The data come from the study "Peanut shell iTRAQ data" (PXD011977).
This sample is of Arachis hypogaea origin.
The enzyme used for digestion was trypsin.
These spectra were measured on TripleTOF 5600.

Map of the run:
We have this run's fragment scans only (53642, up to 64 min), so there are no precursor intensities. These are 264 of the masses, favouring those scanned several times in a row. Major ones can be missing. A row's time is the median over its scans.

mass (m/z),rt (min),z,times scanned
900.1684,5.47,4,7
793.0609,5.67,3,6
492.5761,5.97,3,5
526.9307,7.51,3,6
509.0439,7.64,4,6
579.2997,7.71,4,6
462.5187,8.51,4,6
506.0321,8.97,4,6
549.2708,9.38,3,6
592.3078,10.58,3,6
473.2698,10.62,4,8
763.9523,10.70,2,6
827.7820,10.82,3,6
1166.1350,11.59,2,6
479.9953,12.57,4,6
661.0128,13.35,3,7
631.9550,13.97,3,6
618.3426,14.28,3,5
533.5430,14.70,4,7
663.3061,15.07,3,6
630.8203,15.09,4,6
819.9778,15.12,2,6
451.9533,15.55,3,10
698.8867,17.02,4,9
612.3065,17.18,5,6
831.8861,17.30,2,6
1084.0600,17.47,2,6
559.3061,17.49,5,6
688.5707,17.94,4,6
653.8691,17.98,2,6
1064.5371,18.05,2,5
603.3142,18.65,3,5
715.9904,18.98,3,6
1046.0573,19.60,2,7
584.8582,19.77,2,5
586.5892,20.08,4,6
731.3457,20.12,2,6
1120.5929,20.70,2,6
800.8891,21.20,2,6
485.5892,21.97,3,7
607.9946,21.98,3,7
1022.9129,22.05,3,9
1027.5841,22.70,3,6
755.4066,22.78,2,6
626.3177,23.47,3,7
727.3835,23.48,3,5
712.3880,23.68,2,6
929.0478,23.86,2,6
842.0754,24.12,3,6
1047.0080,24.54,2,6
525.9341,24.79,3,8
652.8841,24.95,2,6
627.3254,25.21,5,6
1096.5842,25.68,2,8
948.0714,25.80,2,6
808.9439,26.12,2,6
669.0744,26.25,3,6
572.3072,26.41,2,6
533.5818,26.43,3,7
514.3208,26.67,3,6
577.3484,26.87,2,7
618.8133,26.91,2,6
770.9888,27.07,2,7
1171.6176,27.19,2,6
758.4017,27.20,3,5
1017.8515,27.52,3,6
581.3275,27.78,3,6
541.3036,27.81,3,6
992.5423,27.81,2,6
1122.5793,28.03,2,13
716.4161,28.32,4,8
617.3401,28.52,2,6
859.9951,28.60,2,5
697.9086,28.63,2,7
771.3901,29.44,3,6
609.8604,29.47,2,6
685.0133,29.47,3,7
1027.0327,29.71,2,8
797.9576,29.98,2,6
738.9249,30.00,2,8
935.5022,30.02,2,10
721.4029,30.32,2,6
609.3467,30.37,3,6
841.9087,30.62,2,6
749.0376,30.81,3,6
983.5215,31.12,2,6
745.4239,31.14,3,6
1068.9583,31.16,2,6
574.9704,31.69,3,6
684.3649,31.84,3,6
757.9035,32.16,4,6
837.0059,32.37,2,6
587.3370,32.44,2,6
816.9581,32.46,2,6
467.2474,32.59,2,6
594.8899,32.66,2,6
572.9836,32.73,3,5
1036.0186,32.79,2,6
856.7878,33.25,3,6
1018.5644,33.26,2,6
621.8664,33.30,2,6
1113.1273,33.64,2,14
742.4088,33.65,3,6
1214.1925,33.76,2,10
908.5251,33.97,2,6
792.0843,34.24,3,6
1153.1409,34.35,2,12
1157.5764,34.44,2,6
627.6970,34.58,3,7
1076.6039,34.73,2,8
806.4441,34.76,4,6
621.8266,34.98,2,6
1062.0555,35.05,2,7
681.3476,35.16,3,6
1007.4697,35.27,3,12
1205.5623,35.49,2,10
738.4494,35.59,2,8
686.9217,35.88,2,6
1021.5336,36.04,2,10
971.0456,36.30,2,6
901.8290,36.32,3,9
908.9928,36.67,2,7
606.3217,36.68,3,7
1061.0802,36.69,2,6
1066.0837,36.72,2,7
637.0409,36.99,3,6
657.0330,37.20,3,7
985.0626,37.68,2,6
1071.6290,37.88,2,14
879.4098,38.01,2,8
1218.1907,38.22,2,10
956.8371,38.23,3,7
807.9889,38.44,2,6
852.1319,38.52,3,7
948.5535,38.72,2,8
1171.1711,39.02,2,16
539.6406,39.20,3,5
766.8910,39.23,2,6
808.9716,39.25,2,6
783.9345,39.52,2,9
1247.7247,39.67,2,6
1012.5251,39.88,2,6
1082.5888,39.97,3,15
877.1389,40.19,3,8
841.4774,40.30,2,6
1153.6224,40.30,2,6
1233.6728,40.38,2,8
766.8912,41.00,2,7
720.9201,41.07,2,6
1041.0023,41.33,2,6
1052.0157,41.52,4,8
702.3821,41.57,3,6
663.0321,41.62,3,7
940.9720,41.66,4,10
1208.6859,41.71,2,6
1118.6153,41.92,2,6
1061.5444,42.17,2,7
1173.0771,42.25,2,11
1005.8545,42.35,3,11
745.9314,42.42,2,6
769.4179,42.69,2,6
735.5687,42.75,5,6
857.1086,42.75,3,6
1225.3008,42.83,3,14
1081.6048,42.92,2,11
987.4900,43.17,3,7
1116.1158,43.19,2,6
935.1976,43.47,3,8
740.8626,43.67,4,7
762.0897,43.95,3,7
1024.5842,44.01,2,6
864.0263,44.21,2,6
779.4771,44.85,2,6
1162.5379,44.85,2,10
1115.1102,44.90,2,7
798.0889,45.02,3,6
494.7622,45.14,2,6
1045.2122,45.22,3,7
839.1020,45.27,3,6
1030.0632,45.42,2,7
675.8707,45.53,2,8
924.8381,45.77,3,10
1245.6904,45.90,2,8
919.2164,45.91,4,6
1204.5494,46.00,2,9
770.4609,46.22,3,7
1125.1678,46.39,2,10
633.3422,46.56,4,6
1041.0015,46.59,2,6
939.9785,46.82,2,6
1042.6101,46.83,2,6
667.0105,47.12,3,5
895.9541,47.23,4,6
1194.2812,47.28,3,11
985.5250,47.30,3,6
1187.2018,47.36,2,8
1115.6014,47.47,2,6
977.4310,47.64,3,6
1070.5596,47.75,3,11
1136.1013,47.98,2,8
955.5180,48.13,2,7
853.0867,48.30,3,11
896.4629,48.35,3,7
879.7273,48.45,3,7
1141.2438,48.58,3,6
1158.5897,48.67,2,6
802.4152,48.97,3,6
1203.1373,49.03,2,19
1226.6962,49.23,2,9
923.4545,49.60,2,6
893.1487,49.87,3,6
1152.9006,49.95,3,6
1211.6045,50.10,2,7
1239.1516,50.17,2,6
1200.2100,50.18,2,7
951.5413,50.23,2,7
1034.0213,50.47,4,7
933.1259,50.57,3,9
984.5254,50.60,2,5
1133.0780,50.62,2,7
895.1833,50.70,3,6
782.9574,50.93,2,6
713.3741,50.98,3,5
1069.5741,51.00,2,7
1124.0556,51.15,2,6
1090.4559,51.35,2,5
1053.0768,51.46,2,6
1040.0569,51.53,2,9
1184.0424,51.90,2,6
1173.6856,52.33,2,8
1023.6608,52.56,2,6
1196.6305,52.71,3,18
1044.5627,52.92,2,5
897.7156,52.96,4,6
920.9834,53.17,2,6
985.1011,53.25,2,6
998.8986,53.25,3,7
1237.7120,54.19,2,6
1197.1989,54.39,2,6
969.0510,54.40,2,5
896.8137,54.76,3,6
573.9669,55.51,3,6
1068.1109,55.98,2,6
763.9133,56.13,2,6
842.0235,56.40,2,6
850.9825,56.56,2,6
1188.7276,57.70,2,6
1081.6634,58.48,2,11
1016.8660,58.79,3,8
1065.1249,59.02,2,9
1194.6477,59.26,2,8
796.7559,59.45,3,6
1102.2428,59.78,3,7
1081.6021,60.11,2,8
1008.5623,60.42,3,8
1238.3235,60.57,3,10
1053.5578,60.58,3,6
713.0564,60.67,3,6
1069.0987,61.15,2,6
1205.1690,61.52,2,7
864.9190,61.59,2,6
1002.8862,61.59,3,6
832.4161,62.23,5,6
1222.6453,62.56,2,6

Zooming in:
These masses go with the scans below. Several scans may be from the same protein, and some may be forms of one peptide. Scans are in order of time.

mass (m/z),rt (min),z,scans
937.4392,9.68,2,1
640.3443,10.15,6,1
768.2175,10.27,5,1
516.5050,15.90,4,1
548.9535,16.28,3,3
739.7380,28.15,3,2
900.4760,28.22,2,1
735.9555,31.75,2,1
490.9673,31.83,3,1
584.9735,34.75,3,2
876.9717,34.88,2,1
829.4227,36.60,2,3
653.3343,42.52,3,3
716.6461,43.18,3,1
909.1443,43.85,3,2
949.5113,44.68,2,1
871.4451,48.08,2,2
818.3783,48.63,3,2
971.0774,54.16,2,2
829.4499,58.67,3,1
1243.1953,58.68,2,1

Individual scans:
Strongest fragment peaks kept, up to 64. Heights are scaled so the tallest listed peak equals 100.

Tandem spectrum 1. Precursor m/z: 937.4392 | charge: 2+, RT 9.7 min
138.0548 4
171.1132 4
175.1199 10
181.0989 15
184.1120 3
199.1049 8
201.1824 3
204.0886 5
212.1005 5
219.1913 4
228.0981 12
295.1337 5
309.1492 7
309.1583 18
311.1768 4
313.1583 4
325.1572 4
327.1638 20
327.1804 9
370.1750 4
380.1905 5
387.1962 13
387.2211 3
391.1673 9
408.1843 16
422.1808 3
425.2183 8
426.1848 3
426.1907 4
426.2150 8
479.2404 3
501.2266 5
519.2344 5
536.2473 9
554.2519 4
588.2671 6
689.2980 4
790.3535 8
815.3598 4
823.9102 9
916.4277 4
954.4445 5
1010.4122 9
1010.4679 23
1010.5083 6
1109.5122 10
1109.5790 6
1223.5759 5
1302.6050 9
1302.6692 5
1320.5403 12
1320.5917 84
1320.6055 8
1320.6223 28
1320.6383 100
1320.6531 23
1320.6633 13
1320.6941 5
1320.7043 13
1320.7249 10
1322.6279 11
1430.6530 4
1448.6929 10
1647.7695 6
Fragment assignments:
175.1199: y1
387.1962: y3
588.2671: y5
790.3535: y7
1010.4679: y9
1109.5122: y10
1223.5759: y11
1320.6223: y12
1448.6929: y13
228.0981: b2
426.1907: b4
554.2519: b5
370.1750: y3-NH3
1302.6050: y12-H2O
1430.6530: y13-H2O
408.1843: b4-H2O
536.2473: b5-H2O
327.1638: PTQ internal
Top candidate: (ac)-ANPTQPNVGYTTSNPDR (0.99)
Source protein: Protein transport protein SEC23 (Ahy_A06g027202, A0A445CMW6)

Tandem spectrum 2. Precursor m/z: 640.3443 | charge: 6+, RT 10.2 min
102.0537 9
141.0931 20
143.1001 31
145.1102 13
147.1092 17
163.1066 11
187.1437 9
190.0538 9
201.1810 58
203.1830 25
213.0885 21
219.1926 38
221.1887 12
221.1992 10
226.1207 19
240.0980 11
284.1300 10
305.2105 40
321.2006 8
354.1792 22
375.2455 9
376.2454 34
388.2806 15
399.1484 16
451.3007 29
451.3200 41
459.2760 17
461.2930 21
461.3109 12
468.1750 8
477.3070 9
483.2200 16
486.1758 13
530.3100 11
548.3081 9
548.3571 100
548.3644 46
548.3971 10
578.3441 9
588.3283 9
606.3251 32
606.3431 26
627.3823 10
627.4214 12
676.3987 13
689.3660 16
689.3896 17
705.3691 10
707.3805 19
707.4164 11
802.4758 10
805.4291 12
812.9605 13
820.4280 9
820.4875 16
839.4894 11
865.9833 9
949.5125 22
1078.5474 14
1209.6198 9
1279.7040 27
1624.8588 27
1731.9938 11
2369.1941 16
Fragment assignments:
451.3200: y1
548.3644: y2
865.9833: y11++
376.2454: b1
606.3431: b3
707.3805: b4
820.4875: b5
949.5125: b6
1078.5474: b7
812.9605: b9++
459.2760: b2-H2O
588.3283: b3-H2O
689.3660: b4-H2O
802.4758: b5-H2O
578.3441: a3
1279.7040: p+++
399.1484: PDAD internal
483.2200: PQQE internal
805.4291: EENK(itraq8) internal
839.4894: PPK(itraq8)PD internal
102.0537: E immonium
305.2105: cleaved tag
Top candidate: (itraq8)-ATETLEENK(itraq8)PQQEPPK(itraq8)PDADSAPK(itraq8) (0.90)
Source protein: DEK-C domain-containing protein (Ahy_B08g089021, A0A444XWG3)

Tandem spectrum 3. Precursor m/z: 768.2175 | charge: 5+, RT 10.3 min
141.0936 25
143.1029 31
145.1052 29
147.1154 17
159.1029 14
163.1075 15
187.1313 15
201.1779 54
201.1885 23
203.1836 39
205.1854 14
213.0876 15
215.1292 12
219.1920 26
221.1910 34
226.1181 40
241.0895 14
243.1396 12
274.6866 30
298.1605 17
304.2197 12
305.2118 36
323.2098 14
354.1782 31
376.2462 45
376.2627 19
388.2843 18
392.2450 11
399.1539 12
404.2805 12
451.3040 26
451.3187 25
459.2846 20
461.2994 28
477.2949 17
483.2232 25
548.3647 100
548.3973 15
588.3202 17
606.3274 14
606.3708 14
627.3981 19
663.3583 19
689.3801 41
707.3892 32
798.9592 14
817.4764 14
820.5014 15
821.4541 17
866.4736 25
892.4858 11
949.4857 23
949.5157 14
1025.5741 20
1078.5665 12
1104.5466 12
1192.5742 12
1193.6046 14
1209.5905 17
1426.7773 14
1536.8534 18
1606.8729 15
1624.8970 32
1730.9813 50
The same neutral mass as scan 2, in a different charge state and at about the same time. Recurring here: scan 2's b1, b4, b6, b7, y1 and y2.
Fragment assignments:
451.3187: y1
548.3647: y2
274.6866: y2++
821.4541: y5
817.4764: y10++
1730.9813: y11
663.3583: y13+++
376.2462: b1
477.2949: b2
707.3892: b4
949.5157: b6
1078.5665: b7
1624.8970: b9
459.2846: b2-H2O
588.3202: b3-H2O
689.3801: b4-H2O
1606.8729: b9-H2O
354.1782: PQQ internal
305.2118: cleaved tag
Top candidate: (itraq8)-ATETLEENK(itraq8)PQQEPPK(itraq8)PDADSAPK(itraq8) (0.99)
Source protein: DEK-C domain-containing protein (Ahy_B08g089021, A0A444XWG3)

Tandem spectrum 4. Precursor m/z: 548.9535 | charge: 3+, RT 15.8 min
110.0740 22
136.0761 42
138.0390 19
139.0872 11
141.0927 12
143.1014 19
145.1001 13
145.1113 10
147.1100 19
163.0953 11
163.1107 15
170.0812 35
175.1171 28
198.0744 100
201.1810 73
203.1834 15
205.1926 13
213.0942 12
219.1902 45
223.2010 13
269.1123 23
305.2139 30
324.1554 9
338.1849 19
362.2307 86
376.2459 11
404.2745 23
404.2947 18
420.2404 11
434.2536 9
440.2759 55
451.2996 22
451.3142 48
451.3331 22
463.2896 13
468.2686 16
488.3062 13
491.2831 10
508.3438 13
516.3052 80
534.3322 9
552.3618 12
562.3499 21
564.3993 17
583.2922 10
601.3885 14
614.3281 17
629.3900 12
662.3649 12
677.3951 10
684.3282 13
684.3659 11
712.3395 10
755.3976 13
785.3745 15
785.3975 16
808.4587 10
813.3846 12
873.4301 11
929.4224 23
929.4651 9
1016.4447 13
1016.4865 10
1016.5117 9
Fragment assignments:
175.1171: y1
338.1849: y2
614.3281: y4
785.3975: y6
929.4651: y8
1016.4865: y9
362.2307: b1
516.3052: b3
629.3900: b4
488.3062: a3
136.0761: Y immonium
305.2139: cleaved tag
Top candidate: (itraq8)-GPGLSGSGNYLYR (0.99)
Source protein: ALIX V-shaped domain-containing protein (Ahy_A05g021677, A0A445CY02)

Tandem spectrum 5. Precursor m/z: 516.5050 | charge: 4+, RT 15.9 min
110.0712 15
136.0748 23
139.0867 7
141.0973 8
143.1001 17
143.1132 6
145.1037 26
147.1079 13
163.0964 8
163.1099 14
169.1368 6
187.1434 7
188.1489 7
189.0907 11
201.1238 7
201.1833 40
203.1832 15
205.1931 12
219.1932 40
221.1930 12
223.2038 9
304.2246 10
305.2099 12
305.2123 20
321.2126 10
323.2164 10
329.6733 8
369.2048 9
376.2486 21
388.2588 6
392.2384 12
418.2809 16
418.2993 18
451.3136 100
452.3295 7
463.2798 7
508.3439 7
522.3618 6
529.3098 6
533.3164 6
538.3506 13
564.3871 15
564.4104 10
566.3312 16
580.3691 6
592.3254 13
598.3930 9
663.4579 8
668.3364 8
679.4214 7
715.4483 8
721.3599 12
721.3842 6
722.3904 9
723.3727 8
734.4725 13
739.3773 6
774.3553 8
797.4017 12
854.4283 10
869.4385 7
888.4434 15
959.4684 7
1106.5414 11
Fragment assignments:
451.3136: y1
564.4104: y2
679.4214: y3
392.2384: b1
529.3098: b2
329.6733: b3++
1106.5414: b7
888.4434: b5-H2O
959.4684: b6-H2O
110.0712: H immonium
136.0748: Y immonium
305.2099: cleaved tag
Top candidate: (itraq8)-SHEFTAEYDDIK(itraq8) (0.99)
Source protein: ALIX V-shaped domain-containing protein (Ahy_A05g021677, A0A445CY02)

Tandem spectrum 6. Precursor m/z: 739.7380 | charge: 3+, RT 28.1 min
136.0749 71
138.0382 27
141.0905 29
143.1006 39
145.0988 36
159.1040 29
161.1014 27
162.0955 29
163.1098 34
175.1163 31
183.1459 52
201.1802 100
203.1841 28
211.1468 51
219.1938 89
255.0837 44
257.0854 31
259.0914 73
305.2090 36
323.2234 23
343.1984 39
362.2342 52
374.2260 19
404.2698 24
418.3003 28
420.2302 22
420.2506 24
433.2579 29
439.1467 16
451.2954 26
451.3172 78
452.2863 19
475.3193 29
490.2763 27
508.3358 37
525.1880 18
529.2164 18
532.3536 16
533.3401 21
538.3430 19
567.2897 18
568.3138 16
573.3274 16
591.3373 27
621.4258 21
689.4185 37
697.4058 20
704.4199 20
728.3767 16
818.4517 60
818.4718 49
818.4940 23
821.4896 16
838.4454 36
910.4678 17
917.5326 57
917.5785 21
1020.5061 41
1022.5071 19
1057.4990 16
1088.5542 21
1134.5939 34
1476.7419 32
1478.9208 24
Fragment assignments:
451.3172: y1
538.3430: y2
1134.5939: b7
Top candidate: (itraq8)-QNTVC(cam)ARLVFEGSK(itraq8) (0.30)
Source protein: Uncharacterized protein (Ahy_A03g010205, A0A445DLH9), if the peptide is right

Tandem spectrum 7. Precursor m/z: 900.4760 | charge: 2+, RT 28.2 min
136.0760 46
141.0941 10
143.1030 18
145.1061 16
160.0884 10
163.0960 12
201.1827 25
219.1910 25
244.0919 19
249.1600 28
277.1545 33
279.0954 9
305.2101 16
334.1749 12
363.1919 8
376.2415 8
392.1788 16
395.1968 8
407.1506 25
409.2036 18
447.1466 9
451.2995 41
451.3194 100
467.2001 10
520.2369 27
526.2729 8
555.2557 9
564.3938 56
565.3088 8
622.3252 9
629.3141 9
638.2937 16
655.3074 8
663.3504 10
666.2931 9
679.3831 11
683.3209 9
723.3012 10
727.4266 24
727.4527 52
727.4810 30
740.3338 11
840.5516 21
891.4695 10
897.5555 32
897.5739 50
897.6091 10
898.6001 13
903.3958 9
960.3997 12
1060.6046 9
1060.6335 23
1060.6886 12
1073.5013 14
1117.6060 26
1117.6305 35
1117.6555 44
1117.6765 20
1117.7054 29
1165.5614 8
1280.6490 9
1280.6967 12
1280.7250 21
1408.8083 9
Fragment assignments:
451.3194: y1
564.3938: y2
727.4527: y3
840.5516: y4
897.5739: y5
1060.6335: y6
1117.6555: y7
1280.7250: y8
277.1545: b2
392.1788: b3
520.2369: b4
740.3338: b6
903.3958: b7
960.3997: b8
1073.5013: b9
723.3012: b6-NH3
249.1600: a2
891.4695: p-H2O++
244.0919: DQ internal
279.0954: YD internal
334.1749: YGI internal
136.0760: Y immonium
305.2101: cleaved tag
Top candidate: LYDQYGYGIYIK(itraq8) (0.99)
Source protein: PLAT domain-containing protein (Ahy_A10g050261, A0A445B8Z9)

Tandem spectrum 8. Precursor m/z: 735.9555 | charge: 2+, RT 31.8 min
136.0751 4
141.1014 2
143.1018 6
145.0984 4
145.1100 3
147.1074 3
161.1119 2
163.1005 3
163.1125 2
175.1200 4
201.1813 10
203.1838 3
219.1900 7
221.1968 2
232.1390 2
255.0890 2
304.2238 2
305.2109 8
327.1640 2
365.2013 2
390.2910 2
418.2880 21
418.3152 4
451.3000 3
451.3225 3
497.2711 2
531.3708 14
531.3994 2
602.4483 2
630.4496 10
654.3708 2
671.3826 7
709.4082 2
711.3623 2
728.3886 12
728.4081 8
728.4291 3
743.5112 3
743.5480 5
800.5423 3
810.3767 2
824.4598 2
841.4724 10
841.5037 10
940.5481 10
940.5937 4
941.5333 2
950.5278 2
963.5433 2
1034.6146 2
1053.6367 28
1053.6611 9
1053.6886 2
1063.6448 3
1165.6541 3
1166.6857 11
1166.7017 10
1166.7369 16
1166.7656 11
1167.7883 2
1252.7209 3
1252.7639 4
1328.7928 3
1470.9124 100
Fragment assignments:
175.1200: y1
232.1390: y2
671.3826: y7
728.4081: y8
841.5037: y9
940.5481: y10
1053.6367: y11
531.3708: b2
630.4496: b3
743.5480: b4
800.5423: b5
824.4598: y9-NH3
602.4483: a3
327.1640: PTGA internal
497.2711: PTGAIG internal
305.2109: cleaved tag
Top candidate: (itraq8)-ILVLGPTGAIGR (0.99)
Source protein: NmrA-like domain-containing protein (Ahy_Scaffold1g106741, A0A444WRT8)

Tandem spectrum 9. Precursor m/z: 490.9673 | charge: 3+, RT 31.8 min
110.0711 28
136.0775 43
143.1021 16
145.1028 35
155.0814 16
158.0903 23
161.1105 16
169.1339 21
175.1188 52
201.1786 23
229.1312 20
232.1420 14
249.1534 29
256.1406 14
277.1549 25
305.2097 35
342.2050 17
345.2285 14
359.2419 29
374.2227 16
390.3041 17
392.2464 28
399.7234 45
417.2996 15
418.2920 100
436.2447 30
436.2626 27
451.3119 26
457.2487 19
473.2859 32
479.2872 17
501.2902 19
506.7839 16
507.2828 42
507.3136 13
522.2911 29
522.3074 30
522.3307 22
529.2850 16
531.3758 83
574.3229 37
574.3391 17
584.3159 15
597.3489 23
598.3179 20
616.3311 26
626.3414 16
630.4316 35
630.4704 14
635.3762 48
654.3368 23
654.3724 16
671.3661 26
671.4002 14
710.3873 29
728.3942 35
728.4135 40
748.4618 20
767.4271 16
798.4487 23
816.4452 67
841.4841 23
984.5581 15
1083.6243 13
The same neutral mass as scan 8, at another charge and at about the same time. Shared peaks include that scan's b2, y1, y2, y8 and y9.
Fragment assignments:
175.1188: y1
232.1420: y2
345.2285: y3
473.2859: y5
574.3229: y6
728.4135: y8
841.4841: y9
418.2920: b1
531.3758: b2
158.0903: y1-NH3
710.3873: y8-H2O
390.3041: a1
305.2097: cleaved tag
Top candidate: (itraq8)-ILVLGPTGAIGR (0.99)
Source protein: NmrA-like domain-containing protein (Ahy_Scaffold1g106741, A0A444WRT8)

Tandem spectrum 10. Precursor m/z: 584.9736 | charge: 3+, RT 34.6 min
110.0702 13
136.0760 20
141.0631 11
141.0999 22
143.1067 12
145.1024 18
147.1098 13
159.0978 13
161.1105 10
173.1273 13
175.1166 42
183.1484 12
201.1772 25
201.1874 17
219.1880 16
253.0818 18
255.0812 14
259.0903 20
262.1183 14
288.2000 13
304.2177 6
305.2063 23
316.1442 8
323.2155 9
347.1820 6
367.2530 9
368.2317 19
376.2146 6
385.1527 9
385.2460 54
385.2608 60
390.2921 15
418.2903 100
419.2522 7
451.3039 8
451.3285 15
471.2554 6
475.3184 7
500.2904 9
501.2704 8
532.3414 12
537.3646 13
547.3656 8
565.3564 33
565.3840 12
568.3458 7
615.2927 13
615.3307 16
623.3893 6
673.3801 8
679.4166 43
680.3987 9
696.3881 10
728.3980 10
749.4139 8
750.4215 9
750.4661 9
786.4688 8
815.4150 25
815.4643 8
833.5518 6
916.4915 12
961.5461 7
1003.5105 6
Fragment assignments:
175.1166: y1
288.2000: y2
385.2608: y3
500.2904: y4
728.3980: y6
815.4150: y7
916.4915: y8
1003.5105: y9
418.2903: b1
565.3564: b2
679.4166: b3
368.2317: y3-NH3
547.3656: b2-H2O
537.3646: a2
Top candidate: (itraq8)-LFNASTSLDDPLR (0.99)
Source protein: Glycosyltransferase N-terminal domain-containing protein (Ahy_A07g031574, A0A445C4C9)

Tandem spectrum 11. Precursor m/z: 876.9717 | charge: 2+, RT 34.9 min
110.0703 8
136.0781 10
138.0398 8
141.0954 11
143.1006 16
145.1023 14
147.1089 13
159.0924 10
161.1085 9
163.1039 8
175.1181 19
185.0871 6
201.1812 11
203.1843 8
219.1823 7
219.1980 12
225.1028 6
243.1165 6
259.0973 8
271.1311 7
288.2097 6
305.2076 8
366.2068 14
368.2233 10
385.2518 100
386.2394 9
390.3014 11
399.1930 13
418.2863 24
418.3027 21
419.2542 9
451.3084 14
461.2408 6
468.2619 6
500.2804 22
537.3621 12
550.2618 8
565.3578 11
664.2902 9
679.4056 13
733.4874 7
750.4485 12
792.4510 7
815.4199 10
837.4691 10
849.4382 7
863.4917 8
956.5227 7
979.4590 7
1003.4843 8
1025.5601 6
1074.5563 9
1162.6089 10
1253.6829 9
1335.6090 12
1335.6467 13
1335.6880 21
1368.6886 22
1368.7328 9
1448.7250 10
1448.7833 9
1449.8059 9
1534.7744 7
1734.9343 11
The same neutral mass as scan 10, in a different charge state and at about the same time. The peaks in common include scan 10's b2, b3, y1, y3, y4 and y7.
Fragment assignments:
175.1181: y1
385.2518: y3
500.2804: y4
815.4199: y7
1074.5563: y10
1335.6467: y12
418.3027: b1
565.3578: b2
679.4056: b3
750.4485: b4
837.4691: b5
1025.5601: b7
1253.6829: b9
1368.6886: b10
368.2233: y3-NH3
1448.7250: b11-NH3
390.3014: a1
537.3621: a2
Top candidate: (itraq8)-LFNASTSLDDPLR (0.99)
Source protein: Glycosyltransferase N-terminal domain-containing protein (Ahy_A07g031574, A0A445C4C9)

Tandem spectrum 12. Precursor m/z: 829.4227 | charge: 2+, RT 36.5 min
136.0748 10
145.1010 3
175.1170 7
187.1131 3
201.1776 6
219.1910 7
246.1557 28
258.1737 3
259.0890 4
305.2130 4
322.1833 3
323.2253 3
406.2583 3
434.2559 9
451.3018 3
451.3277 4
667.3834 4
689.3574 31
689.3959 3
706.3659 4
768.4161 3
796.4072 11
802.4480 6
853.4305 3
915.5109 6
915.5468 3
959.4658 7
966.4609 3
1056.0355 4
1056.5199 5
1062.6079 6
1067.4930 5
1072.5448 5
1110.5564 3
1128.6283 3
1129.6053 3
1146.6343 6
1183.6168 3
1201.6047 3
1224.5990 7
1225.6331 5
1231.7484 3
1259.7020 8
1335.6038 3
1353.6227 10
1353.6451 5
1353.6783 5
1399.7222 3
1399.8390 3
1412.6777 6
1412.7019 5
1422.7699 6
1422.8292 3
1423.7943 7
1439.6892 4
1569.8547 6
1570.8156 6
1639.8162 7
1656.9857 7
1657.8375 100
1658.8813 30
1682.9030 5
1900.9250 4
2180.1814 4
Fragment assignments:
175.1170: y1
246.1557: y2
1110.5564: y10
1224.5990: y11
434.2559: b1
706.3659: b4
853.4305: b5
1412.7019: b10
966.4609: b6-H2O
406.2583: a1
1657.8375: p
305.2130: cleaved tag
Top candidate: (itraq8)-ENSAFMSILDAR (0.99)
Source protein: ALIX V-shaped domain-containing protein (Ahy_A05g021677, A0A445CY02)

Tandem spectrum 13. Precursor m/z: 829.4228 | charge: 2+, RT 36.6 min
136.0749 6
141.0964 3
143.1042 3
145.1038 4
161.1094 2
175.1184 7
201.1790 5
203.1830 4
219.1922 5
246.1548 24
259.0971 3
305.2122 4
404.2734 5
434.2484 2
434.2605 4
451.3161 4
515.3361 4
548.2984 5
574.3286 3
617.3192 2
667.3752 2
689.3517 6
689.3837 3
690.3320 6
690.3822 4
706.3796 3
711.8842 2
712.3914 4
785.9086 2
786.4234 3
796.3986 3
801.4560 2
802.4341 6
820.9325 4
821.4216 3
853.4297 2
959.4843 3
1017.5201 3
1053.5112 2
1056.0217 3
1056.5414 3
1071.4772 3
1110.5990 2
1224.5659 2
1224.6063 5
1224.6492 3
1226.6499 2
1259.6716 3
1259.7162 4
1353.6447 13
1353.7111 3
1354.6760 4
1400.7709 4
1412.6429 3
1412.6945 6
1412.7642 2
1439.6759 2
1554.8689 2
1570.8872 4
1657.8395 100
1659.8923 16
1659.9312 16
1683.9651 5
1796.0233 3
Same precursor as scan 12 and at about the same time. Shared peaks include scan 12's b1, b4, b5, b10, y1, y2 and y11.
Fragment assignments:
175.1184: y1
246.1548: y2
1224.6063: y11
434.2605: b1
548.2984: b2
706.3796: b4
853.4297: b5
1412.6945: b10
617.3192: b3-H2O
689.3517: b4-NH3
1053.5112: b7-H2O
820.9325: p-NH3++
1657.8395: p
305.2122: cleaved tag
Top candidate: (itraq8)-ENSAFMSILDAR (0.99)
Source protein: ALIX V-shaped domain-containing protein (Ahy_A05g021677, A0A445CY02)

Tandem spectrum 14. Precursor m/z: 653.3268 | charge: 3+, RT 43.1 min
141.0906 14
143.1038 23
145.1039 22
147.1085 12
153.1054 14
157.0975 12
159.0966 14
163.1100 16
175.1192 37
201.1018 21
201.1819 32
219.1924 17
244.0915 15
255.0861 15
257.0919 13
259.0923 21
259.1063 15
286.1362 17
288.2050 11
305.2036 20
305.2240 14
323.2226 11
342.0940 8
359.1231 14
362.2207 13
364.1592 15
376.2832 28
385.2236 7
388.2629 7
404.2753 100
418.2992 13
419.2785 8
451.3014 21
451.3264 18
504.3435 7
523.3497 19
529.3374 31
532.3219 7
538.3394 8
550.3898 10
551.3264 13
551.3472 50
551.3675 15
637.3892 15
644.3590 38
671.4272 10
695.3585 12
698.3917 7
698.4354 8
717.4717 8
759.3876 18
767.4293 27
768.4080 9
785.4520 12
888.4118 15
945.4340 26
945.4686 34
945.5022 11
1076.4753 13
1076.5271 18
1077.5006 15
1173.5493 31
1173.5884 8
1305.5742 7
Fragment assignments:
175.1192: y1
288.2050: y2
529.3374: y4
759.3876: y6
945.4686: y8
1173.5493: y10
404.2753: b1
551.3472: b2
785.4520: b4
767.4293: b4-H2O
376.2832: a1
523.3497: a2
Top candidate: (itraq8)-VFFSPMGEDDQLLR (0.99)
Source protein: ALIX V-shaped domain-containing protein (Ahy_A05g021677, A0A445CY02)

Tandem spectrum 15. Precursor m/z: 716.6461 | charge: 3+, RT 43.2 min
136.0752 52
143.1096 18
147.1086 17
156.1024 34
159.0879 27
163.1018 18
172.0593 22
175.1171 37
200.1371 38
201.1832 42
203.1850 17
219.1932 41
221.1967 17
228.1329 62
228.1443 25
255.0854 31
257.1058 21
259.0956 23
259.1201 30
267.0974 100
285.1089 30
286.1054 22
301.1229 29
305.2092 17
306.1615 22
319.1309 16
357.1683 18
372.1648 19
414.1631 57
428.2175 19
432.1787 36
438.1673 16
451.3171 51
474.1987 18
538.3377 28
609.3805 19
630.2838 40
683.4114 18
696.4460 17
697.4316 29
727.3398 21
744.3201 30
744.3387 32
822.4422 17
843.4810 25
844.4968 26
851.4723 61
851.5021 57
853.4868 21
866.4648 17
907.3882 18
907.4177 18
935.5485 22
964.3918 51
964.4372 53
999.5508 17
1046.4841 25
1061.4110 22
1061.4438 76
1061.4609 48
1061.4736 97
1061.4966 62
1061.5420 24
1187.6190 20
Fragment assignments:
175.1171: y1
630.2838: y4
744.3387: y5
907.3882: y6
964.3918: y7
1061.4736: y8
228.1329: b2
357.1683: b3
428.2175: b4
474.1987: y7-NH3++
200.1371: a2
372.1648: AWGG internal
136.0752: Y immonium
159.0879: W immonium
Top candidate: NLEAWGGLMDPGYNYYER (0.90)
Source protein: PLAT domain-containing protein (Ahy_A10g050261, A0A445B8Z9)

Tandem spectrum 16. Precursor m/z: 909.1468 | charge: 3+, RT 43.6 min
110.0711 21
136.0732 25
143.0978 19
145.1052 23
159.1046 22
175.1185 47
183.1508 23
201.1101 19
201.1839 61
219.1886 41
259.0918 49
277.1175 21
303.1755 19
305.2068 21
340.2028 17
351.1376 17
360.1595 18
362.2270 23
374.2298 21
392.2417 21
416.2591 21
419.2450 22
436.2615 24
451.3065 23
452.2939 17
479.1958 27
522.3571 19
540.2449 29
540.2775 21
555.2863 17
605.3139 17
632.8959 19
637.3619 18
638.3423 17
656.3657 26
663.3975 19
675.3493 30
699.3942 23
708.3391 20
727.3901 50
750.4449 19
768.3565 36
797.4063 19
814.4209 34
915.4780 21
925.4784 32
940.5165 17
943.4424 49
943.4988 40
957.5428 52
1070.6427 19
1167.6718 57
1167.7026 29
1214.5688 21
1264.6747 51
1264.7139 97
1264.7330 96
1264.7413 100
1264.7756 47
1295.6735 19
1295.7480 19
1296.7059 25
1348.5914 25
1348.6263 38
Fragment assignments:
175.1185: y1
303.1755: y2
416.2591: y3
957.5428: y8
1070.6427: y9
1167.6718: y10
1264.7413: y11
392.2417: b1
727.3901: b4
814.4209: b5
1348.6263: b9
940.5165: y8-NH3
638.3423: b3-H2O
699.3942: a4
136.0732: Y immonium
Top candidate: (itraq8)-SYTASEFEELPPLQQTLALQR (0.99)
Source protein: Calcium-transporting ATPase (Ahy_A07g033146, A0A445C8B9)

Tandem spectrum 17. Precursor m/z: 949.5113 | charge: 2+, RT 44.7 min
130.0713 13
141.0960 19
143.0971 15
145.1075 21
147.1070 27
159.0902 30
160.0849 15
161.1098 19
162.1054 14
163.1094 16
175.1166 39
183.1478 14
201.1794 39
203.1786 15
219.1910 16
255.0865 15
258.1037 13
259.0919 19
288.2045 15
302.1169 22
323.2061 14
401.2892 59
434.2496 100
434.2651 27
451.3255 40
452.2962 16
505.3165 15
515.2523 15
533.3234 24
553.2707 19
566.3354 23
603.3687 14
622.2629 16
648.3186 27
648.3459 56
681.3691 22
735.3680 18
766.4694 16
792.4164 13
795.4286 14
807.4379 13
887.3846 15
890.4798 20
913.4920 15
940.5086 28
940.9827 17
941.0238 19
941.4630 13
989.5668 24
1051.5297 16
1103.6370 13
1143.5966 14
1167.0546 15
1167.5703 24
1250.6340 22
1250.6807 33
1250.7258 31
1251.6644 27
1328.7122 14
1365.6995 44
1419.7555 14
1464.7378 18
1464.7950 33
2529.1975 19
Fragment assignments:
175.1166: y1
288.2045: y2
401.2892: y3
989.5668: y9
1250.6807: y11
1365.6995: y12
1464.7950: y13
434.2496: b1
533.3234: b2
648.3459: b3
795.4286: b4
940.5086: p-H2O++
940.9827: p-NH3++
Top candidate: (itraq8)-EVDFNTATLSDILR (0.99)
Source protein: DEK-C domain-containing protein (Ahy_B08g089021, A0A444XWG3)

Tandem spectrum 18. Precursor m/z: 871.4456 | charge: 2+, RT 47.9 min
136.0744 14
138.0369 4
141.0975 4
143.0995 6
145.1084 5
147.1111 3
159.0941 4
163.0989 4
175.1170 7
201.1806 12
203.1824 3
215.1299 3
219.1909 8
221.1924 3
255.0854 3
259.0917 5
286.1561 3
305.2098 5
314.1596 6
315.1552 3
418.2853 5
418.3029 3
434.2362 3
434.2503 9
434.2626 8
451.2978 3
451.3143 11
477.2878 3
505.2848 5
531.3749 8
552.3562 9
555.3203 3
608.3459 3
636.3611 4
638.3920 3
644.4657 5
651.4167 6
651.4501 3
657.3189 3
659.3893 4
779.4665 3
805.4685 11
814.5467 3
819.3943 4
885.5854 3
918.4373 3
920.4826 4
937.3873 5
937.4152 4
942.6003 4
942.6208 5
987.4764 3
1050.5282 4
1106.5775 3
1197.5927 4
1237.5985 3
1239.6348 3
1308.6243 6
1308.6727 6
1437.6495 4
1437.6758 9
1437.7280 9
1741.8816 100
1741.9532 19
Fragment assignments:
175.1170: y1
805.4685: y6
920.4826: y7
1106.5775: y9
1237.5985: y10
1308.6243: y11
434.2503: b1
505.2848: b2
937.4152: b6
1050.5282: b7
1197.5927: b8
477.2878: a2
608.3459: a3
1741.8816: p
159.0941: W immonium
305.2098: cleaved tag
Top candidate: (itraq8)-EAMGEDLFWAIR (0.99)
Source protein: FAD-binding PCMH-type domain-containing protein (Ahy_A03g010472, A0A445DMQ1)

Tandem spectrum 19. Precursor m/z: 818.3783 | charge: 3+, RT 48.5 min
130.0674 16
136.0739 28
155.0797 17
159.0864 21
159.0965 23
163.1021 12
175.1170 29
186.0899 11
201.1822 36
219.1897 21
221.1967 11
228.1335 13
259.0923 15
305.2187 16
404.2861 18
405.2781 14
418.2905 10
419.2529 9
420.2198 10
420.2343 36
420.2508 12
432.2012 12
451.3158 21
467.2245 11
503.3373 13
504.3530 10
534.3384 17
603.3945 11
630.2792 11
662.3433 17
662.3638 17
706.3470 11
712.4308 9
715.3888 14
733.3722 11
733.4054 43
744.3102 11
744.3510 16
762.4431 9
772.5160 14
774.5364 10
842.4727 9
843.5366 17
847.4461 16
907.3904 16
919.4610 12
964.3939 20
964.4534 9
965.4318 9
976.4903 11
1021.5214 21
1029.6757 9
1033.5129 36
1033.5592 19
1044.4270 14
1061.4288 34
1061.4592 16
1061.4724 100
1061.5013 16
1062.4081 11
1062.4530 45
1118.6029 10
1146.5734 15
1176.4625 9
Against scan 15, the neutral mass is about 305.20 Da heavier. Shared peaks include that scan's y1, y4, y6, y7 and y8. Shifted by that mass: scan 15's b3 to 662.3638, b4 to 733.4054.
Fragment assignments:
175.1170: y1
467.2245: y3
630.2792: y4
907.3904: y6
964.3939: y7
1061.4724: y8
420.2343: b1
662.3638: b3
733.4054: b4
919.4610: b5
976.4903: b6
1033.5129: b7
1044.4270: y8-NH3
715.3888: b4-H2O
228.1335: GGL internal
136.0739: Y immonium
Top candidate: (itraq8)-N(deam)LEAWGGLMDPGYNYYER (0.98)
Source protein: PLAT domain-containing protein (Ahy_A10g050261, A0A445B8Z9)

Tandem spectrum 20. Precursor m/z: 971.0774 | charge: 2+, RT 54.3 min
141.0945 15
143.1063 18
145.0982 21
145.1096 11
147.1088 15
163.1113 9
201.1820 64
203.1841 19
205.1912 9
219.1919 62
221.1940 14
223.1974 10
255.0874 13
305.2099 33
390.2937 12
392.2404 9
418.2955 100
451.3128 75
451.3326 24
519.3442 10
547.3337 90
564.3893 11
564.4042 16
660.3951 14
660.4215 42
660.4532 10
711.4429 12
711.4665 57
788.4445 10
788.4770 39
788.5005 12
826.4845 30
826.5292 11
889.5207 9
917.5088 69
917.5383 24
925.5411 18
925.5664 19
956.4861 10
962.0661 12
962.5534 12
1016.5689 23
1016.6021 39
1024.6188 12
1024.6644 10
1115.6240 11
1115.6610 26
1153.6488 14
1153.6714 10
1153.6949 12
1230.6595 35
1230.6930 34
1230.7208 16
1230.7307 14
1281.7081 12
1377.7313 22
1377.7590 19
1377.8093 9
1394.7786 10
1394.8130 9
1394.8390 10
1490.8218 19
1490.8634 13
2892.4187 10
Fragment assignments:
451.3128: y1
564.4042: y2
711.4665: y3
826.4845: y4
925.5664: y5
1024.6188: y6
1153.6714: y7
1394.8130: y9
418.2955: b1
547.3337: b2
660.4215: b3
788.4770: b4
917.5383: b5
1016.6021: b6
1115.6610: b7
1230.6930: b8
1377.7590: b9
1490.8218: b10
1377.8093: y9-NH3
519.3442: a2
889.5207: a5
962.0661: p-H2O++
962.5534: p-NH3++
305.2099: cleaved tag
Top candidate: (itraq8)-LELQEVVDFLK(itraq8) (0.99)
Source protein: Uncharacterized protein (Ahy_B06g079784, A0A444YG83)

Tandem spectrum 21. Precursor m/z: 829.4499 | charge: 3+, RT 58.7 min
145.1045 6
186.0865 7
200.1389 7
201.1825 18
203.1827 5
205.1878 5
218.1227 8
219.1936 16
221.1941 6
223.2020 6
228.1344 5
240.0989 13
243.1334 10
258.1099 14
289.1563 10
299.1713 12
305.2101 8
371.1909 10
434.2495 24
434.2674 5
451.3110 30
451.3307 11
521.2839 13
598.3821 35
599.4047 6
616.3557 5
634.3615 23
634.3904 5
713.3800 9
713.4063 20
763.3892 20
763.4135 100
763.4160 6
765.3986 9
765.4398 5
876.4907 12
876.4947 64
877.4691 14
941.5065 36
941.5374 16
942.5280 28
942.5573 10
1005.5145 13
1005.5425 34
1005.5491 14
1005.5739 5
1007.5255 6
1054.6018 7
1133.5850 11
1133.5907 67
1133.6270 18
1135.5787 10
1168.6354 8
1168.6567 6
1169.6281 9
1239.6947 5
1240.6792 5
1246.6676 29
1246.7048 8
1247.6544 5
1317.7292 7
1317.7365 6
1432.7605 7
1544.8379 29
Fragment assignments:
451.3110: y1
598.3821: y2
713.4063: y3
941.5374: y5
1054.6018: y6
1168.6567: y7
1239.6947: y8
434.2495: b1
521.2839: b2
634.3615: b3
763.4135: b4
876.4947: b5
1005.5425: b6
1133.5907: b7
1246.6676: b8
1317.7292: b9
1544.8379: b11
616.3557: b3-H2O
186.0865: AN internal
200.1389: NI-CO internal
228.1344: NI internal
243.1334: LE internal
299.1713: LAN internal
371.1909: IEQ internal
305.2101: cleaved tag
Top candidate: (itraq8)-ESLEIEQLANILDDFK(itraq8) with an M+1 precursor (0.75) or (itraq8)-ESLEIEQLAN(deam)ILDDFK(itraq8) (0.20)
The extra dalton could be deamidation or an isotope peak.
Source protein: peptidyl-tRNA hydrolase (Ahy_B03g067774, A0A445A7R8)

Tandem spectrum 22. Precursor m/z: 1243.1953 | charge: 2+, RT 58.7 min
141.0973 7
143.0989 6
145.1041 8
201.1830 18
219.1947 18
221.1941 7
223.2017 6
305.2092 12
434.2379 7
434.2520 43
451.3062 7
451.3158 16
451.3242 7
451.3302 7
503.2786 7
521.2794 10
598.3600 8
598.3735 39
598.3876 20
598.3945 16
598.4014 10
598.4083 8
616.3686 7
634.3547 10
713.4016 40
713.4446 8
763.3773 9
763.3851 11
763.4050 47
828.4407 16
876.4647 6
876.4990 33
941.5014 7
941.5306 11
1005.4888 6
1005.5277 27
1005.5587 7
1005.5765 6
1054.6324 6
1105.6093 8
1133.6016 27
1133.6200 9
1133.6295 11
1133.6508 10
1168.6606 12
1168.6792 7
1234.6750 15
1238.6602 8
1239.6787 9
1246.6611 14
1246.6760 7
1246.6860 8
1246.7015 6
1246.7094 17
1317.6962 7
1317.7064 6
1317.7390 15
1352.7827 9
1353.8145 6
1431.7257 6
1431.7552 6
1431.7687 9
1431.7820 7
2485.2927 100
Fragment assignments:
451.3158: y1
598.3876: y2
713.4016: y3
828.4407: y4
941.5306: y5
1168.6606: y7
1239.6787: y8
1352.7827: y9
434.2520: b1
521.2794: b2
763.4050: b4
876.4990: b5
1005.5277: b6
1133.6016: b7
1246.6860: b8
1317.7064: b9
1431.7687: b10
503.2786: b2-H2O
616.3686: b3-H2O
1105.6093: a7
1234.6750: p-NH3++
Top candidate: (itraq8)-ESLEIEQLANILDDFK(itraq8) (0.99)
Source protein: peptidyl-tRNA hydrolase (Ahy_B03g067774, A0A445A7R8)

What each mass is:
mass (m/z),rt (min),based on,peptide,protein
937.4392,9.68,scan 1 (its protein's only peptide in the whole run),(ac)-ANPTQPNVGYTTSNPDR,Protein transport protein SEC23 (A0A445CMW6) (rests on one peptide)
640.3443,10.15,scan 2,(itraq8)-ATETLEENK(itraq8)PQQEPPK(itraq8)PDADSAPK(itraq8),DEK-C domain-containing protein (A0A444XWG3)
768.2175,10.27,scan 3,(itraq8)-ATETLEENK(itraq8)PQQEPPK(itraq8)PDADSAPK(itraq8),DEK-C domain-containing protein (A0A444XWG3)
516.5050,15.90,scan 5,(itraq8)-SHEFTAEYDDIK(itraq8),ALIX V-shaped domain-containing protein (A0A445CY02)
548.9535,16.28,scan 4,(itraq8)-GPGLSGSGNYLYR,ALIX V-shaped domain-containing protein (A0A445CY02)
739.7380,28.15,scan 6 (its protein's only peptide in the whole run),(itraq8)-QNTVC(cam)ARLVFEGSK(itraq8) (only a guess),"Uncharacterized protein (A0A445DLH9), if the peptide is right (rests on one peptide)"
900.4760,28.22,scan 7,LYDQYGYGIYIK(itraq8),PLAT domain-containing protein (A0A445B8Z9)
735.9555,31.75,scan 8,(itraq8)-ILVLGPTGAIGR,NmrA-like domain-containing protein (A0A444WRT8)
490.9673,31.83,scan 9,(itraq8)-ILVLGPTGAIGR,NmrA-like domain-containing protein (A0A444WRT8)
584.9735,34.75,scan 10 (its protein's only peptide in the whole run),(itraq8)-LFNASTSLDDPLR,Glycosyltransferase N-terminal domain-containing protein (A0A445C4C9) (rests on one peptide)
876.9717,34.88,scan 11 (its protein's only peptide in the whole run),(itraq8)-LFNASTSLDDPLR,Glycosyltransferase N-terminal domain-containing protein (A0A445C4C9) (rests on one peptide)
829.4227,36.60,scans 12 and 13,(itraq8)-ENSAFMSILDAR,ALIX V-shaped domain-containing protein (A0A445CY02)
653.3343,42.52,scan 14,(itraq8)-VFFSPMGEDDQLLR,ALIX V-shaped domain-containing protein (A0A445CY02)
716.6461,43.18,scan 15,NLEAWGGLMDPGYNYYER,PLAT domain-containing protein (A0A445B8Z9)
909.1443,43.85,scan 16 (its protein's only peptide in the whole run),(itraq8)-SYTASEFEELPPLQQTLALQR,Calcium-transporting ATPase (A0A445C8B9) (rests on one peptide)
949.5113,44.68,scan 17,(itraq8)-EVDFNTATLSDILR,DEK-C domain-containing protein (A0A444XWG3)
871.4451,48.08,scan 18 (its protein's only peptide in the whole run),(itraq8)-EAMGEDLFWAIR,FAD-binding PCMH-type domain-containing protein (A0A445DMQ1) (rests on one peptide)
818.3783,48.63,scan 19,(itraq8)-N(deam)LEAWGGLMDPGYNYYER,PLAT domain-containing protein (A0A445B8Z9)
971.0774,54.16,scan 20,(itraq8)-LELQEVVDFLK(itraq8),Uncharacterized protein (A0A444YG83)
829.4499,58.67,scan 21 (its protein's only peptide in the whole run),(itraq8)-ESLEIEQLANILDDFK(itraq8) with an M+1 precursor (uncertain),peptidyl-tRNA hydrolase (A0A445A7R8) (rests on one peptide)
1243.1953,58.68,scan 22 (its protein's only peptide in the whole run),(itraq8)-ESLEIEQLANILDDFK(itraq8),peptidyl-tRNA hydrolase (A0A445A7R8) (rests on one peptide)

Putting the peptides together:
- Scans 2, 3 and 17: 2 peptides of DEK-C domain-containing protein (Ahy_B08g089021, A0A444XWG3). These scans cover residues 2-25 and 534-547 of its 613 residues.
- Scans 4, 5, 12, 13 and 14: 4 peptides of ALIX V-shaped domain-containing protein (Ahy_A05g021677, A0A445CY02). These scans cover residues 171-196, 343-355 and 1166-1177 of its 1290 residues.
- Scans 7, 15 and 19: 2 peptides of PLAT domain-containing protein (Ahy_A10g050261, A0A445B8Z9). These scans cover residues 66-95 of its 204 residues.